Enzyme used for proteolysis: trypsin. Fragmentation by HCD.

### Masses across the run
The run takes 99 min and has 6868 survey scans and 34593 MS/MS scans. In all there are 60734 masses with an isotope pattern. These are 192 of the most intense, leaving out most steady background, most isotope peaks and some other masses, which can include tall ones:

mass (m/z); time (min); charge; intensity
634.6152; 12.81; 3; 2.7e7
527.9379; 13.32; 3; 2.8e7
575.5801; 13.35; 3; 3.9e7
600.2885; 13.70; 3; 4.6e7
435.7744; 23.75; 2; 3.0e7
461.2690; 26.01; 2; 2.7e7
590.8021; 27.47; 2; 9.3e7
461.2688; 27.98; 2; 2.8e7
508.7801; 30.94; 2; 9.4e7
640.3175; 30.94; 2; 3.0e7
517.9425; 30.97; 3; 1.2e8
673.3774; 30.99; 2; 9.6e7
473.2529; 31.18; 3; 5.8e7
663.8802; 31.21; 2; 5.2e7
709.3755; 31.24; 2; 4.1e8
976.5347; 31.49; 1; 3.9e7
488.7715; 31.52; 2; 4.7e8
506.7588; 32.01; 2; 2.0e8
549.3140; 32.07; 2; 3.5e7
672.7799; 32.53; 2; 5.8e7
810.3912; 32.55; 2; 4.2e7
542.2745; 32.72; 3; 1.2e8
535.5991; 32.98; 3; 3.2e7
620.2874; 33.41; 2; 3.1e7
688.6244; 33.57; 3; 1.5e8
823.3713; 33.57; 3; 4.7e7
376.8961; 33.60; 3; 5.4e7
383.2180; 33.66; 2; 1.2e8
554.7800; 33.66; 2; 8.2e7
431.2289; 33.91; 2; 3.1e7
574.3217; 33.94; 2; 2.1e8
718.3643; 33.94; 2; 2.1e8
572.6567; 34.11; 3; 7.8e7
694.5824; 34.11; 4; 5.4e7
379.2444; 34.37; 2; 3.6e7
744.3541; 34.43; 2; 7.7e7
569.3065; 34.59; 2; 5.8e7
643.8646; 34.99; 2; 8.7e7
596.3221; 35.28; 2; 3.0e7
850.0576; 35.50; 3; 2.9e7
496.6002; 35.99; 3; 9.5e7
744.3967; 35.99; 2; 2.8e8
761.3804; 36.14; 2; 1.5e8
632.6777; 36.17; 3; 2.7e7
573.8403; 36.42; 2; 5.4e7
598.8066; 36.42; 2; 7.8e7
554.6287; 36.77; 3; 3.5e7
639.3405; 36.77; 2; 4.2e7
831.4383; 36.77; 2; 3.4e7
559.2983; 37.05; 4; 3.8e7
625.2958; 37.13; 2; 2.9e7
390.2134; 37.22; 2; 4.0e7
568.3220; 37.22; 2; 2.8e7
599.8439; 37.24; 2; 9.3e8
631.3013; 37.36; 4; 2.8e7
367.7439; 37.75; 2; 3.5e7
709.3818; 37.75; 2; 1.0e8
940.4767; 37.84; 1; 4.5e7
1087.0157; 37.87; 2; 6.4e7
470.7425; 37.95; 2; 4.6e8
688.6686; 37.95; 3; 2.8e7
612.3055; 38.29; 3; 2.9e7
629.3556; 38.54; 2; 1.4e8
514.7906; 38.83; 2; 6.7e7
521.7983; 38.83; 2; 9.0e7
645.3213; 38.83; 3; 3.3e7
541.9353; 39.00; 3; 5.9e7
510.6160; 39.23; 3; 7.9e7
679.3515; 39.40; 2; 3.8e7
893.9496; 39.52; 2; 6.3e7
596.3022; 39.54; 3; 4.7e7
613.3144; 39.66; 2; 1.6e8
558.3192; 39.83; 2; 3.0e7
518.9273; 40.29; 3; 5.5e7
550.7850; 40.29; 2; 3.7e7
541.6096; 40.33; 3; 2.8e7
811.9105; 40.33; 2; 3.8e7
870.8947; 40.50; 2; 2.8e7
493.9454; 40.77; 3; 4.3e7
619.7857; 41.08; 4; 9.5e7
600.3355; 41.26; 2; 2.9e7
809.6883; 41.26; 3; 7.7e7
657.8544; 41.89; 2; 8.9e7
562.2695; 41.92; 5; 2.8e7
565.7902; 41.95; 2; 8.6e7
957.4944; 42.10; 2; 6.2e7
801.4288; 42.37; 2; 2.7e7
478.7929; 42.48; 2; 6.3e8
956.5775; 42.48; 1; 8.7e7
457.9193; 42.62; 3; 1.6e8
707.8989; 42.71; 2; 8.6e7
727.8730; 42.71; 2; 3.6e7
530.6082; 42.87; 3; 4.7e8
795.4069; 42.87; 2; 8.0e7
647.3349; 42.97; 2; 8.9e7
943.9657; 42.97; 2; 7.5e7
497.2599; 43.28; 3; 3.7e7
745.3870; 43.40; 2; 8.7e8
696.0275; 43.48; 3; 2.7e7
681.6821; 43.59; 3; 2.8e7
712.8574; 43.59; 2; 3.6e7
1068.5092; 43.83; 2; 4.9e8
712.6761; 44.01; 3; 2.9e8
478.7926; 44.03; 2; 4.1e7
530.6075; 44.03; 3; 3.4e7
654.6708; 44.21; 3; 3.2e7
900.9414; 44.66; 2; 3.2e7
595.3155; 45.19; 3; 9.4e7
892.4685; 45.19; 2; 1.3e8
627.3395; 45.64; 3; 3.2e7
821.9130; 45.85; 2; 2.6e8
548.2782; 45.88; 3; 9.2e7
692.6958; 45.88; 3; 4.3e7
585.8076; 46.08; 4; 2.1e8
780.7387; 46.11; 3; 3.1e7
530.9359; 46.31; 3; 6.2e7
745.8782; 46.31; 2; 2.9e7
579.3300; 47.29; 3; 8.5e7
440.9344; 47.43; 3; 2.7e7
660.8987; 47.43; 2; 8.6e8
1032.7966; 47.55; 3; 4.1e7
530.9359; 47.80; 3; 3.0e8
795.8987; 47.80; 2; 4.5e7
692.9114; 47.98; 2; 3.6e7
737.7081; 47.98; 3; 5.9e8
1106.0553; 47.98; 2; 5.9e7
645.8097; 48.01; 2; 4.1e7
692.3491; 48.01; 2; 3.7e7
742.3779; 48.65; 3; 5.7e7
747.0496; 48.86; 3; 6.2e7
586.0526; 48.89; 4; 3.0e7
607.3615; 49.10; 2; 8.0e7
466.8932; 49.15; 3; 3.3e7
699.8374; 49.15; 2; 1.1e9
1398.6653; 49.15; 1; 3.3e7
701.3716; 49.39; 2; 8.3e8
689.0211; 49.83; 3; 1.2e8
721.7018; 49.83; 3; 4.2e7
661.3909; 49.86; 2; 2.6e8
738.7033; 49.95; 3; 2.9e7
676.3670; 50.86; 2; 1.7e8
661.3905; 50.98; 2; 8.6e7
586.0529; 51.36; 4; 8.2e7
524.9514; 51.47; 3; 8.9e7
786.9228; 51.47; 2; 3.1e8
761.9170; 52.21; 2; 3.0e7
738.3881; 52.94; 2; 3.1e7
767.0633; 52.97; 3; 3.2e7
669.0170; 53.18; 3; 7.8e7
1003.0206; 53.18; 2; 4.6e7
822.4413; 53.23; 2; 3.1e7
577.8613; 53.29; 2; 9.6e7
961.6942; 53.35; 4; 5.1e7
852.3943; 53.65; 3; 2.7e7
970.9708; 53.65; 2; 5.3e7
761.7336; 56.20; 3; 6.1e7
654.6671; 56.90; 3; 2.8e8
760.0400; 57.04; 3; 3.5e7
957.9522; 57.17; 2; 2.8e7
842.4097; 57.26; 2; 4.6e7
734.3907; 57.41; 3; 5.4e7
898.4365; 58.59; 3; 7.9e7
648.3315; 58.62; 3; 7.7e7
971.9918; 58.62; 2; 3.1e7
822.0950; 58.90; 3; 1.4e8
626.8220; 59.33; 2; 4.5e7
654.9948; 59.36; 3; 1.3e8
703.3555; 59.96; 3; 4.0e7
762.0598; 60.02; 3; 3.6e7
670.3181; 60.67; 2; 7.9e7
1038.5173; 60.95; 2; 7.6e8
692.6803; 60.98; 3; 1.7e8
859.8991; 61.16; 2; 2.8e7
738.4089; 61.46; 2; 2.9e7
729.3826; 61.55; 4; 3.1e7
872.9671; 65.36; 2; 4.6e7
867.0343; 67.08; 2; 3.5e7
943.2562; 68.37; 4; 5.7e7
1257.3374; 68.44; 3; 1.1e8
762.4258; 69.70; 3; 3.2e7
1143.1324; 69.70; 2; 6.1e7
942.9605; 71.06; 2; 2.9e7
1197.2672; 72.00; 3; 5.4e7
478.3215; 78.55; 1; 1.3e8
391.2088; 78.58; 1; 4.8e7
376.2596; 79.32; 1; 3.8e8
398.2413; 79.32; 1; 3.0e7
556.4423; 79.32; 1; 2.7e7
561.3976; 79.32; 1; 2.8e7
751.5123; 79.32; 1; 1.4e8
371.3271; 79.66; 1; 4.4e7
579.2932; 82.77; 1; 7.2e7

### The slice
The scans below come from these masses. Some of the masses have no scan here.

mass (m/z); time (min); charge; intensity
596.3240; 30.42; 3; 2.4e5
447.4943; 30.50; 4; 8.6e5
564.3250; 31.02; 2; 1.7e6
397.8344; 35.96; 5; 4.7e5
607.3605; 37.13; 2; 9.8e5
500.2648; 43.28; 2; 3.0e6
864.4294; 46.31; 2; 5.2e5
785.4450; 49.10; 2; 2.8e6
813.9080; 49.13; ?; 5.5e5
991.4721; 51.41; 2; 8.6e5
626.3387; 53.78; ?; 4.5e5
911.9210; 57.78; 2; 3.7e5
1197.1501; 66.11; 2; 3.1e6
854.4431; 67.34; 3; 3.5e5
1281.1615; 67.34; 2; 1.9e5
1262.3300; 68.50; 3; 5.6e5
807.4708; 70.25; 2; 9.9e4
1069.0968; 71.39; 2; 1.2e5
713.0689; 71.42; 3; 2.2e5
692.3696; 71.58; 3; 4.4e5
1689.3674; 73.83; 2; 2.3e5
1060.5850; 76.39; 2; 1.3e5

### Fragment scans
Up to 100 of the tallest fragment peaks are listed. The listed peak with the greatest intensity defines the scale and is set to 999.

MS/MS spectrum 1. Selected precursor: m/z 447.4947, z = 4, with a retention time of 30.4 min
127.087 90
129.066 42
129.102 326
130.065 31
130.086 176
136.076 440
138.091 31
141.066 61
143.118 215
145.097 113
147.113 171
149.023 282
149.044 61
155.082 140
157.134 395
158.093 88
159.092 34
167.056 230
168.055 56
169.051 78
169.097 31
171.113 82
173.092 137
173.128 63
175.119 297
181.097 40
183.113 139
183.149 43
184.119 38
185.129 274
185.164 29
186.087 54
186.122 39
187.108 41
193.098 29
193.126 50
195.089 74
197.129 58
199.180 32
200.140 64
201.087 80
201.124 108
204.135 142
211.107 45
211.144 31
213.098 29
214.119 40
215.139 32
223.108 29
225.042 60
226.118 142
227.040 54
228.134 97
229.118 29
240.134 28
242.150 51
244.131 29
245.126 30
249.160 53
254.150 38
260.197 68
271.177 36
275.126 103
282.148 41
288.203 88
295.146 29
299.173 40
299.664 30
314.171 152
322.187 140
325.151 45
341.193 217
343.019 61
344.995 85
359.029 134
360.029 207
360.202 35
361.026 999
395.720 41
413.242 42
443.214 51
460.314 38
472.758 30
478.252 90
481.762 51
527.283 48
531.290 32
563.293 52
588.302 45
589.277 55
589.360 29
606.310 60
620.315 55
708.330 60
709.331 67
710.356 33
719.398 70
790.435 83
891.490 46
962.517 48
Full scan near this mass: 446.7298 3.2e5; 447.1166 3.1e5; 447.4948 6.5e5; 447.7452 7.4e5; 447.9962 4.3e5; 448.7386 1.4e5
Assigned peaks: 147.113 (y1 +K); 204.135 (y2 +G); 341.193 (y3 +H); 478.252 (y4 +H); 606.310 (y5 +Q); 719.398 (y6 +I); 360.202 (y6^2+); 790.435 (y7 +A); 395.720 (y7^2+); 962.517 (y9 +AT); 481.762 (y9^2+); 185.129 (b2 +LA); 314.171 (b3 +E); 413.242 (b4 +V); 527.283 (b5 +N); 129.102 (y1-H2O); 130.086 (y1-NH3); 187.108 (y2-NH3); 295.146 (y5-NH3^2+); 472.758 (y9-H2O^2+); 157.134 (a2); 186.087 (int. AGG); 226.118 (int. ATA-H2O); 228.134 (int. GGI); 242.150 (int. GIA); 244.131 (int. ATA); 299.173 (int. AGGI)
Rank 1: LAEVNAGGIATAIQHHGK
Est. probability: 99%

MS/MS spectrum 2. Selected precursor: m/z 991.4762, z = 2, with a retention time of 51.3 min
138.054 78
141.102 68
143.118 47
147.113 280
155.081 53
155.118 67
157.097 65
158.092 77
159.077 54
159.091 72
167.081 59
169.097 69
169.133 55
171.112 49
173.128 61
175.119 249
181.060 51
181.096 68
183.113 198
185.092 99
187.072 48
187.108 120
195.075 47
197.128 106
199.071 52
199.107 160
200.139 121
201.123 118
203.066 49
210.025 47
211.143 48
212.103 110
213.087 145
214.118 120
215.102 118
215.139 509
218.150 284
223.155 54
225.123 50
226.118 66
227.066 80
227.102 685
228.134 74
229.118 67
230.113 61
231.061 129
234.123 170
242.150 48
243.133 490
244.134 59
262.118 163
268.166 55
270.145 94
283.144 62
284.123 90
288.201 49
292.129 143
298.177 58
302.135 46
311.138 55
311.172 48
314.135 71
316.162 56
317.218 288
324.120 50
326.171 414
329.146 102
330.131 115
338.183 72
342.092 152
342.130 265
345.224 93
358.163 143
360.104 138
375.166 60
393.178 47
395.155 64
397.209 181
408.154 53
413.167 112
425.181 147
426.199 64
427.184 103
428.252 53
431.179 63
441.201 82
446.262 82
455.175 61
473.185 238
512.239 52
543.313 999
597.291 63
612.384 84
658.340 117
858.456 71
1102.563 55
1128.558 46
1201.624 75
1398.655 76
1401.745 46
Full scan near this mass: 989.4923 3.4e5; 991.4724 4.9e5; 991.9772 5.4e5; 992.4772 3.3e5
Assigned peaks: 147.113 (y1 +K); 218.150 (y2 +A); 317.218 (y3 +V); 446.262 (y4 +E); 543.313 (y5 +P); 658.340 (y6 +D); 858.456 (y8 +TV); 243.133 (b2 +LE); 358.163 (b3 +D); 473.185 (b4 +D); 200.139 (y2-H2O); 201.123 (y2-NH3); 428.252 (y4-H2O); 225.123 (b2-H2O); 455.175 (b4-H2O); 215.139 (a2); 324.120 (int. DPE-H2O); 326.171 (int. PEV); 329.146 (int. DVN); 330.131 (int. DDV); 342.092 (int. EDD-H2O); 342.130 (int. DPE); 360.104 (int. EDD); 375.166 (int. YQT-H2O); 393.178 (int. YQT); 397.209 (int. PEVA); 425.181 (int. NFY); 441.201 (int. VDPE)
Rank 1: LEDDVNFYQTVDPEVAK
Est. probability: 99%

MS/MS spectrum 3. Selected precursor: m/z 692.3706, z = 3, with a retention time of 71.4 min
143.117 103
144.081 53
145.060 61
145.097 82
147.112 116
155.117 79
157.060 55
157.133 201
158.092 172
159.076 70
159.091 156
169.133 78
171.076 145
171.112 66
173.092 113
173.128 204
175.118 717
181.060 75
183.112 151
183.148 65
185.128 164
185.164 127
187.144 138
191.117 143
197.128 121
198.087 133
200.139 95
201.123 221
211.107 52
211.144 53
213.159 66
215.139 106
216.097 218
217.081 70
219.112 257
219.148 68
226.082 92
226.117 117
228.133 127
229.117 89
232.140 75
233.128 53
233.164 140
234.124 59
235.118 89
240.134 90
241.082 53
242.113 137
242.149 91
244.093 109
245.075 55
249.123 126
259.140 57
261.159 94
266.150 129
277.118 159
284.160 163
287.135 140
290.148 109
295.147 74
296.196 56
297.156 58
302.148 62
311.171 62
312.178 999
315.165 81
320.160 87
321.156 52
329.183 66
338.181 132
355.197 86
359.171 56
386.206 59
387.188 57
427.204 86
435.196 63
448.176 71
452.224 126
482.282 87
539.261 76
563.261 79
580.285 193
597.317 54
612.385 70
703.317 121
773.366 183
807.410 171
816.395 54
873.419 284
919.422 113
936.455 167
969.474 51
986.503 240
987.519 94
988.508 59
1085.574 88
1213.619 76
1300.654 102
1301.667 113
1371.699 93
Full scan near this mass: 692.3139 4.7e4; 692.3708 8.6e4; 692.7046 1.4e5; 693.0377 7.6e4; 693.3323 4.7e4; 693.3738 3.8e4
Assigned peaks: 175.118 (y1 +R); 312.178 (y2 +H); 427.204 (y3 +D); 703.317 (y5 +FE); 816.395 (y6 +L); 873.419 (y7 +G); 986.503 (y8 +L); 1085.574 (y9 +V); 1213.619 (y11 +GA); 1300.654 (y12 +S); 1371.699 (y13 +A); 201.123 (b2 +LS); 158.092 (y1-NH3); 295.147 (y2-NH3); 969.474 (y8-NH3); 183.112 (b2-H2O); 284.160 (b3-H2O); 355.197 (b4-H2O); 173.128 (a2); 198.087 (int. ASG-H2O); 216.097 (int. ASG); 228.133 (int. GAV); 287.135 (int. ASGA); 290.148 (int. AFA); 302.148 (int. TAF-H2O); 315.165 (int. SGAV); 320.160 (int. TAF); 329.183 (int. IASG); 1301.667 (y12 isotope)
Rank 1: LSTAFAIASGAVLGLFEDHR
Est. probability: 99%

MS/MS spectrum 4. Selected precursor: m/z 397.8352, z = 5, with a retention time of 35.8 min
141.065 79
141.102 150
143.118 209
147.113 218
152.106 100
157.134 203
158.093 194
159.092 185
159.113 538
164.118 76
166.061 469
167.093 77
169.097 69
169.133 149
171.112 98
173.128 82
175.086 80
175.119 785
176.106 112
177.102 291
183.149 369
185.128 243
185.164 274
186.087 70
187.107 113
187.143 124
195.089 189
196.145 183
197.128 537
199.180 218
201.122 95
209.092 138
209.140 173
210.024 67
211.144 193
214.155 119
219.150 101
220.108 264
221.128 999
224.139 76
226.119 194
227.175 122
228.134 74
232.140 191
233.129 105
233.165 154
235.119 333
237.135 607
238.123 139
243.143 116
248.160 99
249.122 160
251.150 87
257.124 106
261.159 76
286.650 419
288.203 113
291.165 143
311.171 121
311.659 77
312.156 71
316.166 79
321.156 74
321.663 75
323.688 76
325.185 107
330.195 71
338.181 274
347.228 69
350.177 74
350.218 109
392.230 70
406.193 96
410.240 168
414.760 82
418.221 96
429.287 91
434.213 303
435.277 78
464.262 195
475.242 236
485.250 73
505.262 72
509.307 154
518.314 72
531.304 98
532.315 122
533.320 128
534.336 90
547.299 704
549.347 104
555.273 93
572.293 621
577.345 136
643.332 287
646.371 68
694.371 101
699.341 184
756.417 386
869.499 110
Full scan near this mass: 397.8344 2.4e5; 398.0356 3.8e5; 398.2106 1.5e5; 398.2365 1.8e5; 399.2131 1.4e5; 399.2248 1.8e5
Assigned peaks: 175.119 (y1 +R); 338.181 (y2 +Y); 475.242 (y3 +H); 238.123 (y3^2+); 572.293 (y4 +P); 286.650 (y4^2+); 643.332 (y5 +A); 756.417 (y6 +L); 869.499 (y7 +L); 158.093 (y1-NH3); 321.156 (y2-NH3); 555.273 (y4-NH3); 224.139 (b2-H2O); 311.171 (b3-H2O); 312.156 (b3-NH3); 410.240 (b4-H2O); 509.307 (b5-H2O); 646.371 (b6-H2O); 323.688 (b6-H2O^2+); 214.155 (a2); 325.185 (int. PIN)
Rank 1: QLSVVHPINKLLAPHYR
Est. probability: 90%

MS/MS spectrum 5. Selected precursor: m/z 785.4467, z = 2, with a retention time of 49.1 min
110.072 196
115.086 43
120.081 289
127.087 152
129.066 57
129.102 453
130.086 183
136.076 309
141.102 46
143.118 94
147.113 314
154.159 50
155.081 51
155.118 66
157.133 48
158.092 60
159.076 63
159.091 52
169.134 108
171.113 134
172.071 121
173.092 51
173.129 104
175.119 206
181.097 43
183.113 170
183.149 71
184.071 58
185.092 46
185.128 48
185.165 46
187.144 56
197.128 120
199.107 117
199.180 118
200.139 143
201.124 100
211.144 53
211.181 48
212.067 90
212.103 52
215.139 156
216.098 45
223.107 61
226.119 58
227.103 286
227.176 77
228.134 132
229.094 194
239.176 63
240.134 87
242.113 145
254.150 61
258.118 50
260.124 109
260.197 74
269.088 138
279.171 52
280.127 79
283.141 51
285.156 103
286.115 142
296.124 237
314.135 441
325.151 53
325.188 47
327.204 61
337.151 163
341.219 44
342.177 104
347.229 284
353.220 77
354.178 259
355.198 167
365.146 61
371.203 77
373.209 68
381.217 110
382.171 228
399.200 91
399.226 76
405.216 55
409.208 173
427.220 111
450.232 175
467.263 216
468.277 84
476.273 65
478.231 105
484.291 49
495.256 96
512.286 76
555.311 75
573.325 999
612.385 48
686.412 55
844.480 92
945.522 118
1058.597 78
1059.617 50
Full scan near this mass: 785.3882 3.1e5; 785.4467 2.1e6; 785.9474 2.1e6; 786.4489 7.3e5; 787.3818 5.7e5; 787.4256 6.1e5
Assigned peaks: 147.113 (y1 +K); 260.197 (y2 +I); 347.229 (y3 +S); 476.273 (y4 +E); 573.325 (y5 +P); 686.412 (y6 +I); 844.480 (y8 +GT); 945.522 (y9 +T); 1058.597 (y10 +L); 171.113 (b2 +LG); 285.156 (b3 +N); 399.200 (b4 +N); 512.286 (b5 +L); 129.102 (y1-H2O); 130.086 (y1-NH3); 555.311 (y5-H2O); 382.171 (b4-NH3); 495.256 (b5-NH3); 143.118 (a2); 371.203 (a4); 484.291 (a5); 242.113 (int. TGT-H2O); 260.124 (int. TGT); 286.115 (int. GNN); 296.124 (int. PES-H2O); 314.135 (int. PES); 341.219 (int. NLL); 342.177 (int. NNL); 373.209 (int. LTGT); 427.220 (int. IPES)
Rank 1: LGNNLLTGTIPESIK
Est. probability: 99%

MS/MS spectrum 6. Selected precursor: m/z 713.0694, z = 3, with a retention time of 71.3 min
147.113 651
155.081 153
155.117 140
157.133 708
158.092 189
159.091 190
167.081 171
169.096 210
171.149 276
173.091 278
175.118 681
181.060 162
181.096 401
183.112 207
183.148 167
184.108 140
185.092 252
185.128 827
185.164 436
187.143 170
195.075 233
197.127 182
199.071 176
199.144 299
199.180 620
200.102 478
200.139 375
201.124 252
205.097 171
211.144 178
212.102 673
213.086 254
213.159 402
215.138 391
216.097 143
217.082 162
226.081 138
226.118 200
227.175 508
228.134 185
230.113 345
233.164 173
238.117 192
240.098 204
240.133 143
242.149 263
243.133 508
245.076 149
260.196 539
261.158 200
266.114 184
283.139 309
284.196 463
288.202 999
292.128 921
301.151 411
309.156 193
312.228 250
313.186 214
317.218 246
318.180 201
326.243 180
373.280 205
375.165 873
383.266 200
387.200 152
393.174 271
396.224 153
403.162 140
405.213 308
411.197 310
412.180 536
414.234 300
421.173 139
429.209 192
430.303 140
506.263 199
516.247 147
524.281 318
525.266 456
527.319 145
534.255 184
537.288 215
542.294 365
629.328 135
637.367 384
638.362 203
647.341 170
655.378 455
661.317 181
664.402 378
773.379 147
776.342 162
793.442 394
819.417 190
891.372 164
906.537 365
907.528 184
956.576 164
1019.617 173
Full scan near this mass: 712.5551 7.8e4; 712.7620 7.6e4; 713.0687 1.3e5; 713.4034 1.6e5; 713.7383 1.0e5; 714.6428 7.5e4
Assigned peaks: 147.113 (y1 +K); 260.196 (y2 +L); 373.280 (y3 +L); 187.143 (y3^2+); 664.402 (y6 +SGF); 793.442 (y7 +E); 906.537 (y8 +L); 1019.617 (y9 +L); 230.113 (b2 +QT); 301.151 (b3 +A); 429.209 (b4 +Q); 542.294 (b5 +L); 655.378 (b6 +I); 212.102 (b2-H2O); 213.086 (b2-NH3); 283.139 (b3-H2O); 411.197 (b4-H2O); 412.180 (b4-NH3); 524.281 (b5-H2O); 525.266 (b5-NH3); 637.367 (b6-H2O); 292.128 (int. SGF); 313.186 (int. AQL); 318.180 (int. GFL); 375.165 (int. YQT-H2O); 393.174 (int. YQT); 405.213 (int. IYQ); 414.234 (int. TAQL); 421.173 (int. ESGF); 506.263 (int. IYQT)
Rank 1: QTAQLIYQTALLESGFLLK
Est. probability: 98%

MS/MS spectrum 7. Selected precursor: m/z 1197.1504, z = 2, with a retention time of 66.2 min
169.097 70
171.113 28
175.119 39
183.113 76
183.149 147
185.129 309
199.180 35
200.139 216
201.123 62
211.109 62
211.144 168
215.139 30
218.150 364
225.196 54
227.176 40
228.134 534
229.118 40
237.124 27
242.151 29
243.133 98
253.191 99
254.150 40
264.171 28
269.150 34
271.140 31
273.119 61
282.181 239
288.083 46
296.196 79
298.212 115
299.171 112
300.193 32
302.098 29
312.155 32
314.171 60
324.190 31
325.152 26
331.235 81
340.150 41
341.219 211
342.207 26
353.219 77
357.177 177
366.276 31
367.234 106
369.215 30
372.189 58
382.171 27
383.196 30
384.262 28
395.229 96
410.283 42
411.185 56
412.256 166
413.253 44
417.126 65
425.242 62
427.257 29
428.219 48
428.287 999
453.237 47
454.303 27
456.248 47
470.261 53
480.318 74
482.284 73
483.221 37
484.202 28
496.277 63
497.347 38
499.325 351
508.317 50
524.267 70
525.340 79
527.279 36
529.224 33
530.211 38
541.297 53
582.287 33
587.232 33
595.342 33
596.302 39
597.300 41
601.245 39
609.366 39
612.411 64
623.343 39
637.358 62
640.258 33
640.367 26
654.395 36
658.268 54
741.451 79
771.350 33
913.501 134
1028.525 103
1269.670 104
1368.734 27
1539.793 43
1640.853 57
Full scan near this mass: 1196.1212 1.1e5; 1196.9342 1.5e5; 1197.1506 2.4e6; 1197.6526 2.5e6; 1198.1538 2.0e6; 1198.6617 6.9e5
Assigned peaks: 218.150 (y2 +AK); 331.235 (y3 +L); 428.287 (y4 +P); 499.325 (y5 +A); 612.411 (y6 +I); 741.451 (y7 +E); 913.501 (y9 +GD); 1028.525 (y10 +D); 1269.670 (y13 +AGI); 1368.734 (y14 +V); 1539.793 (y16 +GN); 1640.853 (y17 +T); 185.129 (b2 +AL); 298.212 (b3 +L); 412.256 (b4 +N); 525.340 (b5 +L); 200.139 (y2-H2O); 201.123 (y2-NH3); 395.229 (b4-NH3); 508.317 (b5-NH3); 637.358 (b6-NH3); 384.262 (a4); 497.347 (a5); 169.097 (int. AP); 171.113 (int. VA); 183.149 (int. PL-CO); 199.180 (int. LL-CO); 211.109 (int. EV-H2O); 211.144 (int. PL); 215.139 (int. LE-CO); 227.176 (int. LL); 228.134 (int. LN); 229.118 (int. EV); 242.151 (int. AGI); 243.133 (int. LE); 271.140 (int. GNV); 273.119 (int. TGN); 282.181 (int. IAP); 288.083 (int. DGD); 302.098 (int. GDE); 314.171 (int. EIA); 341.219 (int. LLN); 353.219 (int. APLA); 357.177 (int. NLE); 372.189 (int. VTGN); 417.126 (int. DGDE); 454.303 (int. LLNL); 456.248 (int. NLEV); 470.261 (int. LNLE)
Rank 1: ALLNLEVTGNVAGIDGDEIAPLAK
Est. probability: 99%

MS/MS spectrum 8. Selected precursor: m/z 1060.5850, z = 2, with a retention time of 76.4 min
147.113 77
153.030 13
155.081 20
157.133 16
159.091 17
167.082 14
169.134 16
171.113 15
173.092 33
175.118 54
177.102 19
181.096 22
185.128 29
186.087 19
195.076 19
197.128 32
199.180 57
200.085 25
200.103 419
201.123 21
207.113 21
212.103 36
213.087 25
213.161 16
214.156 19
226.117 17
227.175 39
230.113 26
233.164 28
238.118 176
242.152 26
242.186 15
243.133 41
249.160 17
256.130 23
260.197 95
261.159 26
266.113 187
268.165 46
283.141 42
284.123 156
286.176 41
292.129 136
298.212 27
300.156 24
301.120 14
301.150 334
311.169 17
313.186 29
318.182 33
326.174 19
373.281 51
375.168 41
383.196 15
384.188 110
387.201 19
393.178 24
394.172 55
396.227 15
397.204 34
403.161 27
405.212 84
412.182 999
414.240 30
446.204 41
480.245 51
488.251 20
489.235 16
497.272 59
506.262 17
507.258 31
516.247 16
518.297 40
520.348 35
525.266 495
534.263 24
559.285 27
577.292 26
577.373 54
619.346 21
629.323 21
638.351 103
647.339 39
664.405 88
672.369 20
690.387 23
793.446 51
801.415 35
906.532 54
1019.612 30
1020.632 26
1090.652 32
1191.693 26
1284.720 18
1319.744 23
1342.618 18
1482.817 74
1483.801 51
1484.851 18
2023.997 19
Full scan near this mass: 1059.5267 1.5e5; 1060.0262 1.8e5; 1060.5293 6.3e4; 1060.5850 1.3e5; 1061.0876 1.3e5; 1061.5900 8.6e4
Relative to scan 6, this peptide measures about 17.03 Da lighter. Recurring here: scan 6's y1, y2, y3, y6, y7, y8 and y9. Moved by the same mass: that scan's b2 to 213.087, b3 to 284.123, b4 to 412.182, b5 to 525.266, b6 to 638.351.
Assigned peaks: 147.113 (y1 +K); 260.197 (y2 +L); 373.281 (y3 +L); 520.348 (y4 +F); 577.373 (y5 +G); 664.405 (y6 +S); 793.446 (y7 +E); 906.532 (y8 +L); 1019.612 (y9 +L); 1090.652 (y10 +A); 1191.693 (y11 +T); 1319.744 (y12 +Q); 1482.817 (y13 +Y); 213.087 (b2 +(pyro)-QT); 284.123 (b3 +A); 412.182 (b4 +Q); 525.266 (b5 +L); 638.351 (b6 +I); 801.415 (b7 +Y); 242.186 (y2-H2O); 195.076 (b2-H2O); 266.113 (b3-H2O); 394.172 (b4-H2O); 507.258 (b5-H2O); 256.130 (a3); 384.188 (a4); 497.272 (a5); 155.081 (int. TA-H2O); 157.133 (int. AL-CO); 173.092 (int. TA); 185.128 (int. AL); 199.180 (int. LI-CO); 200.103 (int. AQ); 212.103 (int. QT-H2O); 214.156 (int. QL-CO); 227.175 (int. LI); 230.113 (int. QT); 233.164 (int. FL-CO); 242.152 (int. QL); 243.133 (int. LE); 261.159 (int. FL); 268.165 (int. TAL-H2O); 283.141 (int. TAQ-H2O); 286.176 (int. TAL); 292.129 (int. YQ); 298.212 (int. ALL); 301.150 (int. TAQ); 313.186 (int. AQL); 318.182 (int. GFL); 375.168 (int. YQT-H2O); 393.178 (int. YQT); 405.212 (int. IYQ); 506.262 (int. IYQT); 518.297 (int. QLIY)
Rank 1: (pyro)-QTAQLIYQTALLESGFLLK
Est. probability: 99%

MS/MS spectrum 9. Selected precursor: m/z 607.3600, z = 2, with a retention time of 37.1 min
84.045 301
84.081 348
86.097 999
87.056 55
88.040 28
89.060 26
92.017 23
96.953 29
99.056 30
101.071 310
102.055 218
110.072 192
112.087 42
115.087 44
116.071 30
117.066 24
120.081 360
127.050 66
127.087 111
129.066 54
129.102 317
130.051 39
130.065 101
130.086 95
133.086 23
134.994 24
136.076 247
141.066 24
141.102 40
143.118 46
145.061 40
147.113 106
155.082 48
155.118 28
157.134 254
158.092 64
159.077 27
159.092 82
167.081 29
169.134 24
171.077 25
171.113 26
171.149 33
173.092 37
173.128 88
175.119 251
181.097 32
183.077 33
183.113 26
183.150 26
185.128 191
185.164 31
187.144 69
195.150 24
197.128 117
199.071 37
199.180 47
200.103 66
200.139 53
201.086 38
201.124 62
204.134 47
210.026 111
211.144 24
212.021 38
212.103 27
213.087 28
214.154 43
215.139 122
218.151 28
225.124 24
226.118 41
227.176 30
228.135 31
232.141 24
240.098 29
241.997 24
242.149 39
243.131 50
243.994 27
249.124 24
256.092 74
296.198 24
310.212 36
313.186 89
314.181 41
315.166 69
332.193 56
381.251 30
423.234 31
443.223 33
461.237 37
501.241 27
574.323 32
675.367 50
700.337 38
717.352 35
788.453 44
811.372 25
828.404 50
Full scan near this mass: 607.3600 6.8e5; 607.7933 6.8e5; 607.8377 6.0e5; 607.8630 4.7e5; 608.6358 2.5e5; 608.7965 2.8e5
Assigned peaks: 147.113 (y1 +K); 204.134 (y2 +G); 332.193 (y3 +Q); 461.237 (y4 +E); 574.323 (y5 +L); 675.367 (y6 +T); 788.453 (y7 +I); 185.128 (b2 +LA); 313.186 (b3 +Q); 129.102 (y1-H2O); 130.086 (y1-NH3); 314.181 (y3-H2O); 315.166 (y3-NH3); 443.223 (y4-H2O); 157.134 (a2); 84.045 (imm(E-H2O)); 84.081 (imm(K-NH3)); 86.097 (imm(L/I)); 101.071 (imm(Q)); 102.055 (imm(E))
Rank 1: LAQLITLEQGK
Est. probability: 99%

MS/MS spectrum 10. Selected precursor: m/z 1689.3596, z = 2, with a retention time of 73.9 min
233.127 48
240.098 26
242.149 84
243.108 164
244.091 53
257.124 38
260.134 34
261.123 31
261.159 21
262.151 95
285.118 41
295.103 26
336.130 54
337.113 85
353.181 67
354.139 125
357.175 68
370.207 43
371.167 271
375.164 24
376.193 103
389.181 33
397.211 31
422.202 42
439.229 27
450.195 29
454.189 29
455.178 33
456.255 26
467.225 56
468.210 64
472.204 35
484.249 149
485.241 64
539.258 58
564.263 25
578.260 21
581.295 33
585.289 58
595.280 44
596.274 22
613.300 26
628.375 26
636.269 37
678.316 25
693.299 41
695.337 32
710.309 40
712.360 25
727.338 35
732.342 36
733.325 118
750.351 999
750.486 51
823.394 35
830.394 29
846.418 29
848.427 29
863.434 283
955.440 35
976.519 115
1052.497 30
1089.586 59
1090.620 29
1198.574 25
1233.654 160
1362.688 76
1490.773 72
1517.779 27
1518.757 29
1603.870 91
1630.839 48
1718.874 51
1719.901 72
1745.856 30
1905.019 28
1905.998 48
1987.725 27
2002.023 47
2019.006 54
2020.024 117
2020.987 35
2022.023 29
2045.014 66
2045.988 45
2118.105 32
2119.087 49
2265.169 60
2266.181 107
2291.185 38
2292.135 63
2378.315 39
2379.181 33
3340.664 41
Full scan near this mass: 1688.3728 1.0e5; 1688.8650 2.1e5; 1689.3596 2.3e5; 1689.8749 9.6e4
Assigned peaks: 262.151 (y2 +SR); 376.193 (y3 +N); 539.258 (y4 +Y); 2291.185 (y20); 261.123 (b2 +YP); 389.181 (b3 +Q); 2119.087 (b18); 371.167 (b3-H2O); 484.249 (b4-H2O); 485.241 (b4-NH3); 613.300 (b5-NH3); 727.338 (b6-H2O); 955.440 (b8-H2O); 233.127 (a2)
Rank 1: YPQLQDLDIFISSVEIKEGALMLPHYNSR isolated at M+1
Est. probability: 85%

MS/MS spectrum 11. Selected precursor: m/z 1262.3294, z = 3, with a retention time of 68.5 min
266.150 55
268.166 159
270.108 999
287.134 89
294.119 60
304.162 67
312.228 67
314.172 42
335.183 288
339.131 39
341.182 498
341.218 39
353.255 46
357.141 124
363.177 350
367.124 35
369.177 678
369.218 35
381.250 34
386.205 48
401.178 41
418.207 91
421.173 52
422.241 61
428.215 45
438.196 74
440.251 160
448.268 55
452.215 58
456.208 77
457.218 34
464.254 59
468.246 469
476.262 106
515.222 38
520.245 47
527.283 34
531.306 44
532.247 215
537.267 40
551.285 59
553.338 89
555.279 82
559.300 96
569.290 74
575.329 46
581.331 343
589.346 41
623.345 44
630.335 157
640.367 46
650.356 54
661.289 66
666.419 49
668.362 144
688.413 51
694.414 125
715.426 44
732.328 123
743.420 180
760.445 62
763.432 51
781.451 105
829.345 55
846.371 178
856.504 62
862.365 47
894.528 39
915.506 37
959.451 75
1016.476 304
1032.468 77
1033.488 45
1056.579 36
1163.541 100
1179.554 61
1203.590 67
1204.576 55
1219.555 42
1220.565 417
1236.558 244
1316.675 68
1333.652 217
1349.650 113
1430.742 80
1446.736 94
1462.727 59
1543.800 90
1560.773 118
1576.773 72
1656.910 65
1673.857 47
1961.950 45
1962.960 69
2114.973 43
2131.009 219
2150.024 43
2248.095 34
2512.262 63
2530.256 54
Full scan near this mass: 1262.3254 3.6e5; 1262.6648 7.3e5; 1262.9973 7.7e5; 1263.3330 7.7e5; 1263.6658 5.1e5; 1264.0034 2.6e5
Assigned peaks: 304.162 (y2 +ER); 418.207 (y3 +N); 532.247 (y4 +N); 661.289 (y5 +E); 732.328 (y6 +A); 846.371 (y7 +N); 959.451 (y8 +I); 1016.476 (y9 +G); 569.290 (b6); 287.134 (y2-NH3); 401.178 (y3-NH3); 515.222 (y4-NH3); 829.345 (y7-NH3); 452.215 (b5-H2O); 551.285 (b6-H2O)
Rank 1: LSPGDVFVIPAGHPVAINASSDLNLIGLGINAENNER isolated at M+1
Est. probability: 70%
Lower-ranked matches: LSPGDVVFIPAGHPVAINASSDLNLIGLGINAENNER isolated at M+1, probability 5%; LSPGDVFVIPAGHPVAIN(deam)ASSDLNLIGLGINAENNER, probability 5%; LSPGDVFVIPAGHPVAINASSDLN(deam)LIGLGINAENNER, probability 5%

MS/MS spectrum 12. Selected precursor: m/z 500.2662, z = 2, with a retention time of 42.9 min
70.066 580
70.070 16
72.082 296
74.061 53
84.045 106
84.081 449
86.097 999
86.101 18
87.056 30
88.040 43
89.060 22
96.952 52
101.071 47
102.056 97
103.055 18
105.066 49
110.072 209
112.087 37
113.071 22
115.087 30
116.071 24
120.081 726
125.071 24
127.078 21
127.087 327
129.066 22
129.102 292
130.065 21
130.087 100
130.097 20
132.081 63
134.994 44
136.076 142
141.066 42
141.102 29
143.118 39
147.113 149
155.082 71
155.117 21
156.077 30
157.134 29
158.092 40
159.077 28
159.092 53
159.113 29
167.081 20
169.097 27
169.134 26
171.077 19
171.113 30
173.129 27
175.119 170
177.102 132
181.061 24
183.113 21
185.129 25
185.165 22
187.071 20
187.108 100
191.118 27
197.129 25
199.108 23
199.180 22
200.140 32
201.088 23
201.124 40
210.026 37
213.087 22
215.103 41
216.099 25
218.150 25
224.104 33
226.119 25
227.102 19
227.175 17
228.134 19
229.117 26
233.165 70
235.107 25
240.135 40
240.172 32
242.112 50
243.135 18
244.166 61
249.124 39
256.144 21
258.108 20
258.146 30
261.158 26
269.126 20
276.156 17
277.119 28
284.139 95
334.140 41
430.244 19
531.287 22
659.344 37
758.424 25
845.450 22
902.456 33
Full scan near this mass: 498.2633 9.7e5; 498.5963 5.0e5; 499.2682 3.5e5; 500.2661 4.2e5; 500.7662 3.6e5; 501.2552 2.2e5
Assigned peaks: 175.119 (y1 +R); 531.287 (y4 +EIN); 659.344 (y5 +Q); 758.424 (y6 +V); 845.450 (y7 +S); 902.456 (y8 +G); 155.082 (b2 +PG); 242.112 (b3 +S); 158.092 (y1-NH3); 224.104 (b3-H2O); 127.087 (a2); 70.066 (imm(P)); 72.082 (imm(V)); 84.045 (imm(E-H2O)); 86.097 (imm(L/I)); 87.056 (imm(N)); 101.071 (imm(Q)); 102.056 (imm(E)); 112.087 (imm(R-NH3))
Rank 1: PGSVQEINR
Est. probability: 60%

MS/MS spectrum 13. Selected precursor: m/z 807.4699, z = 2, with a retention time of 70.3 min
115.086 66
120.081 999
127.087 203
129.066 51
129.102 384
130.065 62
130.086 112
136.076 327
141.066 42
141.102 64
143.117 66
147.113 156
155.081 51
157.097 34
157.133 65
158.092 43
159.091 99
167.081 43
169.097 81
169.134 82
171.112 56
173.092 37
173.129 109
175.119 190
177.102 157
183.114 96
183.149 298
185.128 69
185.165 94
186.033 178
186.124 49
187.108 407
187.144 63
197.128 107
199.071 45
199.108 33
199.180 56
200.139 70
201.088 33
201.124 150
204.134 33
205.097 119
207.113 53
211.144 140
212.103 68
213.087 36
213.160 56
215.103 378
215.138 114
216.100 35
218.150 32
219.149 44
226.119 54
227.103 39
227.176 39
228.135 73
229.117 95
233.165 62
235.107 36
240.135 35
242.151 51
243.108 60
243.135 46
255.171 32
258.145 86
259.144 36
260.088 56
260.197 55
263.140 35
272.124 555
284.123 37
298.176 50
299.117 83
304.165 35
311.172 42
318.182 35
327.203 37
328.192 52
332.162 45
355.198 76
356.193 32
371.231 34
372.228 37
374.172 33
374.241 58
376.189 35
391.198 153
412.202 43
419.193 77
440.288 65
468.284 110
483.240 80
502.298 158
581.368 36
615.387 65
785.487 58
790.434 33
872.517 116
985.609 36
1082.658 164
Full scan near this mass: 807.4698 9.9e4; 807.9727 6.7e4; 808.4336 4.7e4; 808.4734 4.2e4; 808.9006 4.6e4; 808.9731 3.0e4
Assigned peaks: 147.113 (y1 +K); 260.197 (y2 +L); 374.241 (y3 +N); 502.298 (y5 +GA); 615.387 (y6 +I); 785.487 (y8 +GL); 872.517 (y9 +S); 985.609 (y10 +I); 1082.658 (y11 +P); 215.103 (b2 +DV); 272.124 (b3 +G); 419.193 (b4 +F); 129.102 (y1-H2O); 130.086 (y1-NH3); 187.108 (a2); 391.198 (a4); 240.135 (int. ISG-H2O); 242.151 (int. IGA); 243.108 (int. GAN); 258.145 (int. ISG); 298.176 (int. PIS); 304.165 (int. VGF); 318.182 (int. GFL); 355.198 (int. PISG); 356.193 (int. IGAN); 371.231 (int. ISGL); 468.284 (int. PISGL); 581.368 (int. PISGLI); 120.081 (imm(F))
Rank 1: DVGFLPISGLIGANLK
Est. probability: 99%

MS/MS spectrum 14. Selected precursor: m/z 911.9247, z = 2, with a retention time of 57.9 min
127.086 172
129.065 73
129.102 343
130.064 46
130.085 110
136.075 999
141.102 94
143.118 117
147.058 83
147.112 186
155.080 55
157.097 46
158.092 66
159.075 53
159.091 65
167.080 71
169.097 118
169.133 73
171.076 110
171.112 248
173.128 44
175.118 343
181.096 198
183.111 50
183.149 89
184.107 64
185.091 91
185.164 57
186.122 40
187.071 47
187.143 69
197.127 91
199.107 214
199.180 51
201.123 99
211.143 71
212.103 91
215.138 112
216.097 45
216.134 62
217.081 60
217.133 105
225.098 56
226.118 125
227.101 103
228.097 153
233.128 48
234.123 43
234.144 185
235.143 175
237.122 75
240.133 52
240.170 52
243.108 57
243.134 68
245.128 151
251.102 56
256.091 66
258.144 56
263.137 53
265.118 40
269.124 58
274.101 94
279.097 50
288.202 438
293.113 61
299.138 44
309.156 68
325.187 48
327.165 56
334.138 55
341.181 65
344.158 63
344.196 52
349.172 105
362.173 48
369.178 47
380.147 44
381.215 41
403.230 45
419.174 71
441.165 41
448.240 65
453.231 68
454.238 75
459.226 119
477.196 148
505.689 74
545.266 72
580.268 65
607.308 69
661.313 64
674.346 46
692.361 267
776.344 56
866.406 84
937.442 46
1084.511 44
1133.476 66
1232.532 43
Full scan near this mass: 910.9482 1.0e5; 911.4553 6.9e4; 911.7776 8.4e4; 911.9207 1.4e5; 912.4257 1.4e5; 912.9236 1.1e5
Assigned peaks: 147.112 (y1 +K); 234.144 (y2 +S); 349.172 (y3 +D); 448.240 (y4 +V); 692.361 (y6 +PF); 866.406 (y7 +C(pam)); 937.442 (y8 +A); 1084.511 (y9 +F); 263.137 (b2 +VY); 129.102 (y1-H2O); 130.085 (y1-NH3); 216.134 (y2-H2O); 674.346 (y6-H2O); 245.128 (b2-H2O); 235.143 (a2); 334.138 (int. DFA); 344.158 (int. YPT-H2O); 344.196 (int. PFV); 362.173 (int. YPT); 380.147 (int. TYD); 419.174 (int. C(pam)PF); 459.226 (int. PFVD); 477.196 (int. PTYD); 136.075 (imm(Y))
Rank 1: VYPTYDFAC(pam)PFVDSK
Est. probability: 90%

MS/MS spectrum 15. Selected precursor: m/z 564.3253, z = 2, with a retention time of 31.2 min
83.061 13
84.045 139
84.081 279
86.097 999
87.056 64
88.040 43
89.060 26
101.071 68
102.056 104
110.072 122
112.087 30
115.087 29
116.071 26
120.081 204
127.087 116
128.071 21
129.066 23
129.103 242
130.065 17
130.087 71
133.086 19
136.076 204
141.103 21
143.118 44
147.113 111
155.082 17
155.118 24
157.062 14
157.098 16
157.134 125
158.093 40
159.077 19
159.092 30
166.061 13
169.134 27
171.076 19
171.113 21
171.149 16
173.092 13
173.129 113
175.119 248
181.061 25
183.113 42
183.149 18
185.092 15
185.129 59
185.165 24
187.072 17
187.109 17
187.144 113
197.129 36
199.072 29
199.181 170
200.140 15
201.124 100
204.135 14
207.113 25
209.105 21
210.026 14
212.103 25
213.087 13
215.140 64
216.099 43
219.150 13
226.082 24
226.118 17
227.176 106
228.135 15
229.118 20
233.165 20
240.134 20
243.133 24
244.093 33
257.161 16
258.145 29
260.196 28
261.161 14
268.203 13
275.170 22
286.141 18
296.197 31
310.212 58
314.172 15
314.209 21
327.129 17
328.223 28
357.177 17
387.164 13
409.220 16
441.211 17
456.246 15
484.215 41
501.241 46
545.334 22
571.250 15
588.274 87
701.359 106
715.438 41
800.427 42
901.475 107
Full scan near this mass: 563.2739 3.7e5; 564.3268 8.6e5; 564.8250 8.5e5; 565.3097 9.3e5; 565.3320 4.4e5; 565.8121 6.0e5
Assigned peaks: 175.119 (y1 +R); 501.241 (y4 +PND); 588.274 (y5 +S); 701.359 (y6 +L); 800.427 (y7 +V); 901.475 (y8 +T); 227.176 (b2 +IL); 328.223 (b3 +T); 158.093 (y1-NH3); 387.164 (y3-NH3); 484.215 (y4-NH3); 571.250 (y5-NH3); 310.212 (b3-H2O); 199.181 (a2); 296.197 (int. LTV-H2O); 314.209 (int. LTV); 327.129 (int. PND); 86.097 (imm(L/I)); 87.056 (imm(N)); 88.040 (imm(D)); 112.087 (imm(R-NH3))
Rank 1: ILTVLSPNDR
Est. probability: 99%

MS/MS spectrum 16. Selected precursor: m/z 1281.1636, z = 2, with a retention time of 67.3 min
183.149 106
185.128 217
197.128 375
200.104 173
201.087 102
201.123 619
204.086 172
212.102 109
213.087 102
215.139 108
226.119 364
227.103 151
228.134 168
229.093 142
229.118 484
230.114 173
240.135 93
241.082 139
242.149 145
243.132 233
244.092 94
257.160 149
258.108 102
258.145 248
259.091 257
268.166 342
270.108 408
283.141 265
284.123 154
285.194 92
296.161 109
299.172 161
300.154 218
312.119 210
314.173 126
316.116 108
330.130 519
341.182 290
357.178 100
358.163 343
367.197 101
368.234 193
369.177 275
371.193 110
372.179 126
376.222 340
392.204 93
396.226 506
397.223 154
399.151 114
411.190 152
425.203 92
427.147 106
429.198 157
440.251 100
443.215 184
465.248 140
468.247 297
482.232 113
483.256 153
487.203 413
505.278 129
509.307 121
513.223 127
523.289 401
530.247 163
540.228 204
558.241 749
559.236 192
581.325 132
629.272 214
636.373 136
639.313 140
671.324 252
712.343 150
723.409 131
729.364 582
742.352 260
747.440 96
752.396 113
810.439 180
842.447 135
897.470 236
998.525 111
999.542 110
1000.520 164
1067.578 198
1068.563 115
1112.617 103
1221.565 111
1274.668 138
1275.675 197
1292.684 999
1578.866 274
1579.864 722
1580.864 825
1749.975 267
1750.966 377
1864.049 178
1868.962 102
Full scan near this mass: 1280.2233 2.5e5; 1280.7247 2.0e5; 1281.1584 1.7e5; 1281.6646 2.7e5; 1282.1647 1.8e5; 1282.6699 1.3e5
Assigned peaks: 376.222 (y3 +TQK); 523.289 (y4 +F); 636.373 (y5 +I); 723.409 (y6 +S); 810.439 (y7 +S); 897.470 (y8 +S); 1067.578 (y10 +GL); 1292.684 (y12 +PQ); 229.118 (b2 +DL); 358.163 (b3 +E); 487.203 (b4 +E); 558.241 (b5 +A); 671.324 (b6 +I); 742.352 (b7 +A); 257.160 (y2-H2O); 258.145 (y2-NH3); 505.278 (y4-H2O); 1274.668 (y12-H2O); 1275.675 (y12-NH3); 540.228 (b5-H2O); 201.123 (a2); 530.247 (a5); 283.141 (int. PQG); 296.161 (int. EAI-H2O); 299.172 (int. ALN); 312.119 (int. EEA-H2O); 314.173 (int. EAI); 330.130 (int. EEA); 372.179 (int. LEE); 396.226 (int. PQGL); 443.215 (int. LEEA); 483.256 (int. PQGLS)
Rank 1: DLEEAIALNNSVPQGLSSSIFTQK
Est. probability: 99%

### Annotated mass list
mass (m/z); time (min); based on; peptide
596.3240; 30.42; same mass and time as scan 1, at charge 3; LAEVNAGGIATAIQHHGK
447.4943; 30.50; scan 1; LAEVNAGGIATAIQHHGK
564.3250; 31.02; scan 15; ILTVLSPNDR
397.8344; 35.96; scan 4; QLSVVHPINKLLAPHYR
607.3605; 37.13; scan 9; LAQLITLEQGK
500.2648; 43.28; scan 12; PGSVQEINR (uncertain)
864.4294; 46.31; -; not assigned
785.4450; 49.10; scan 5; LGNNLLTGTIPESIK
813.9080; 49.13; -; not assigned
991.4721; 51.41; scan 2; LEDDVNFYQTVDPEVAK
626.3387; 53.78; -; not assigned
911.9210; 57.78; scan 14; VYPTYDFAC(pam)PFVDSK
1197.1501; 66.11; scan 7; ALLNLEVTGNVAGIDGDEIAPLAK
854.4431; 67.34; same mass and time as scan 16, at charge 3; DLEEAIALNNSVPQGLSSSIFTQK
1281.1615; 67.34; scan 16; DLEEAIALNNSVPQGLSSSIFTQK
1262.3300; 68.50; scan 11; LSPGDVFVIPAGHPVAINASSDLNLIGLGINAENNER isolated at M+1 (uncertain)
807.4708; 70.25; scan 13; DVGFLPISGLIGANLK
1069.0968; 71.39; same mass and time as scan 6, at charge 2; QTAQLIYQTALLESGFLLK
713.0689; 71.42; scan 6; QTAQLIYQTALLESGFLLK
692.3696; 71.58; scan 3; LSTAFAIASGAVLGLFEDHR
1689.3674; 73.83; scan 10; YPQLQDLDIFISSVEIKEGALMLPHYNSR isolated at M+1
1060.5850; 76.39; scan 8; (pyro)-QTAQLIYQTALLESGFLLK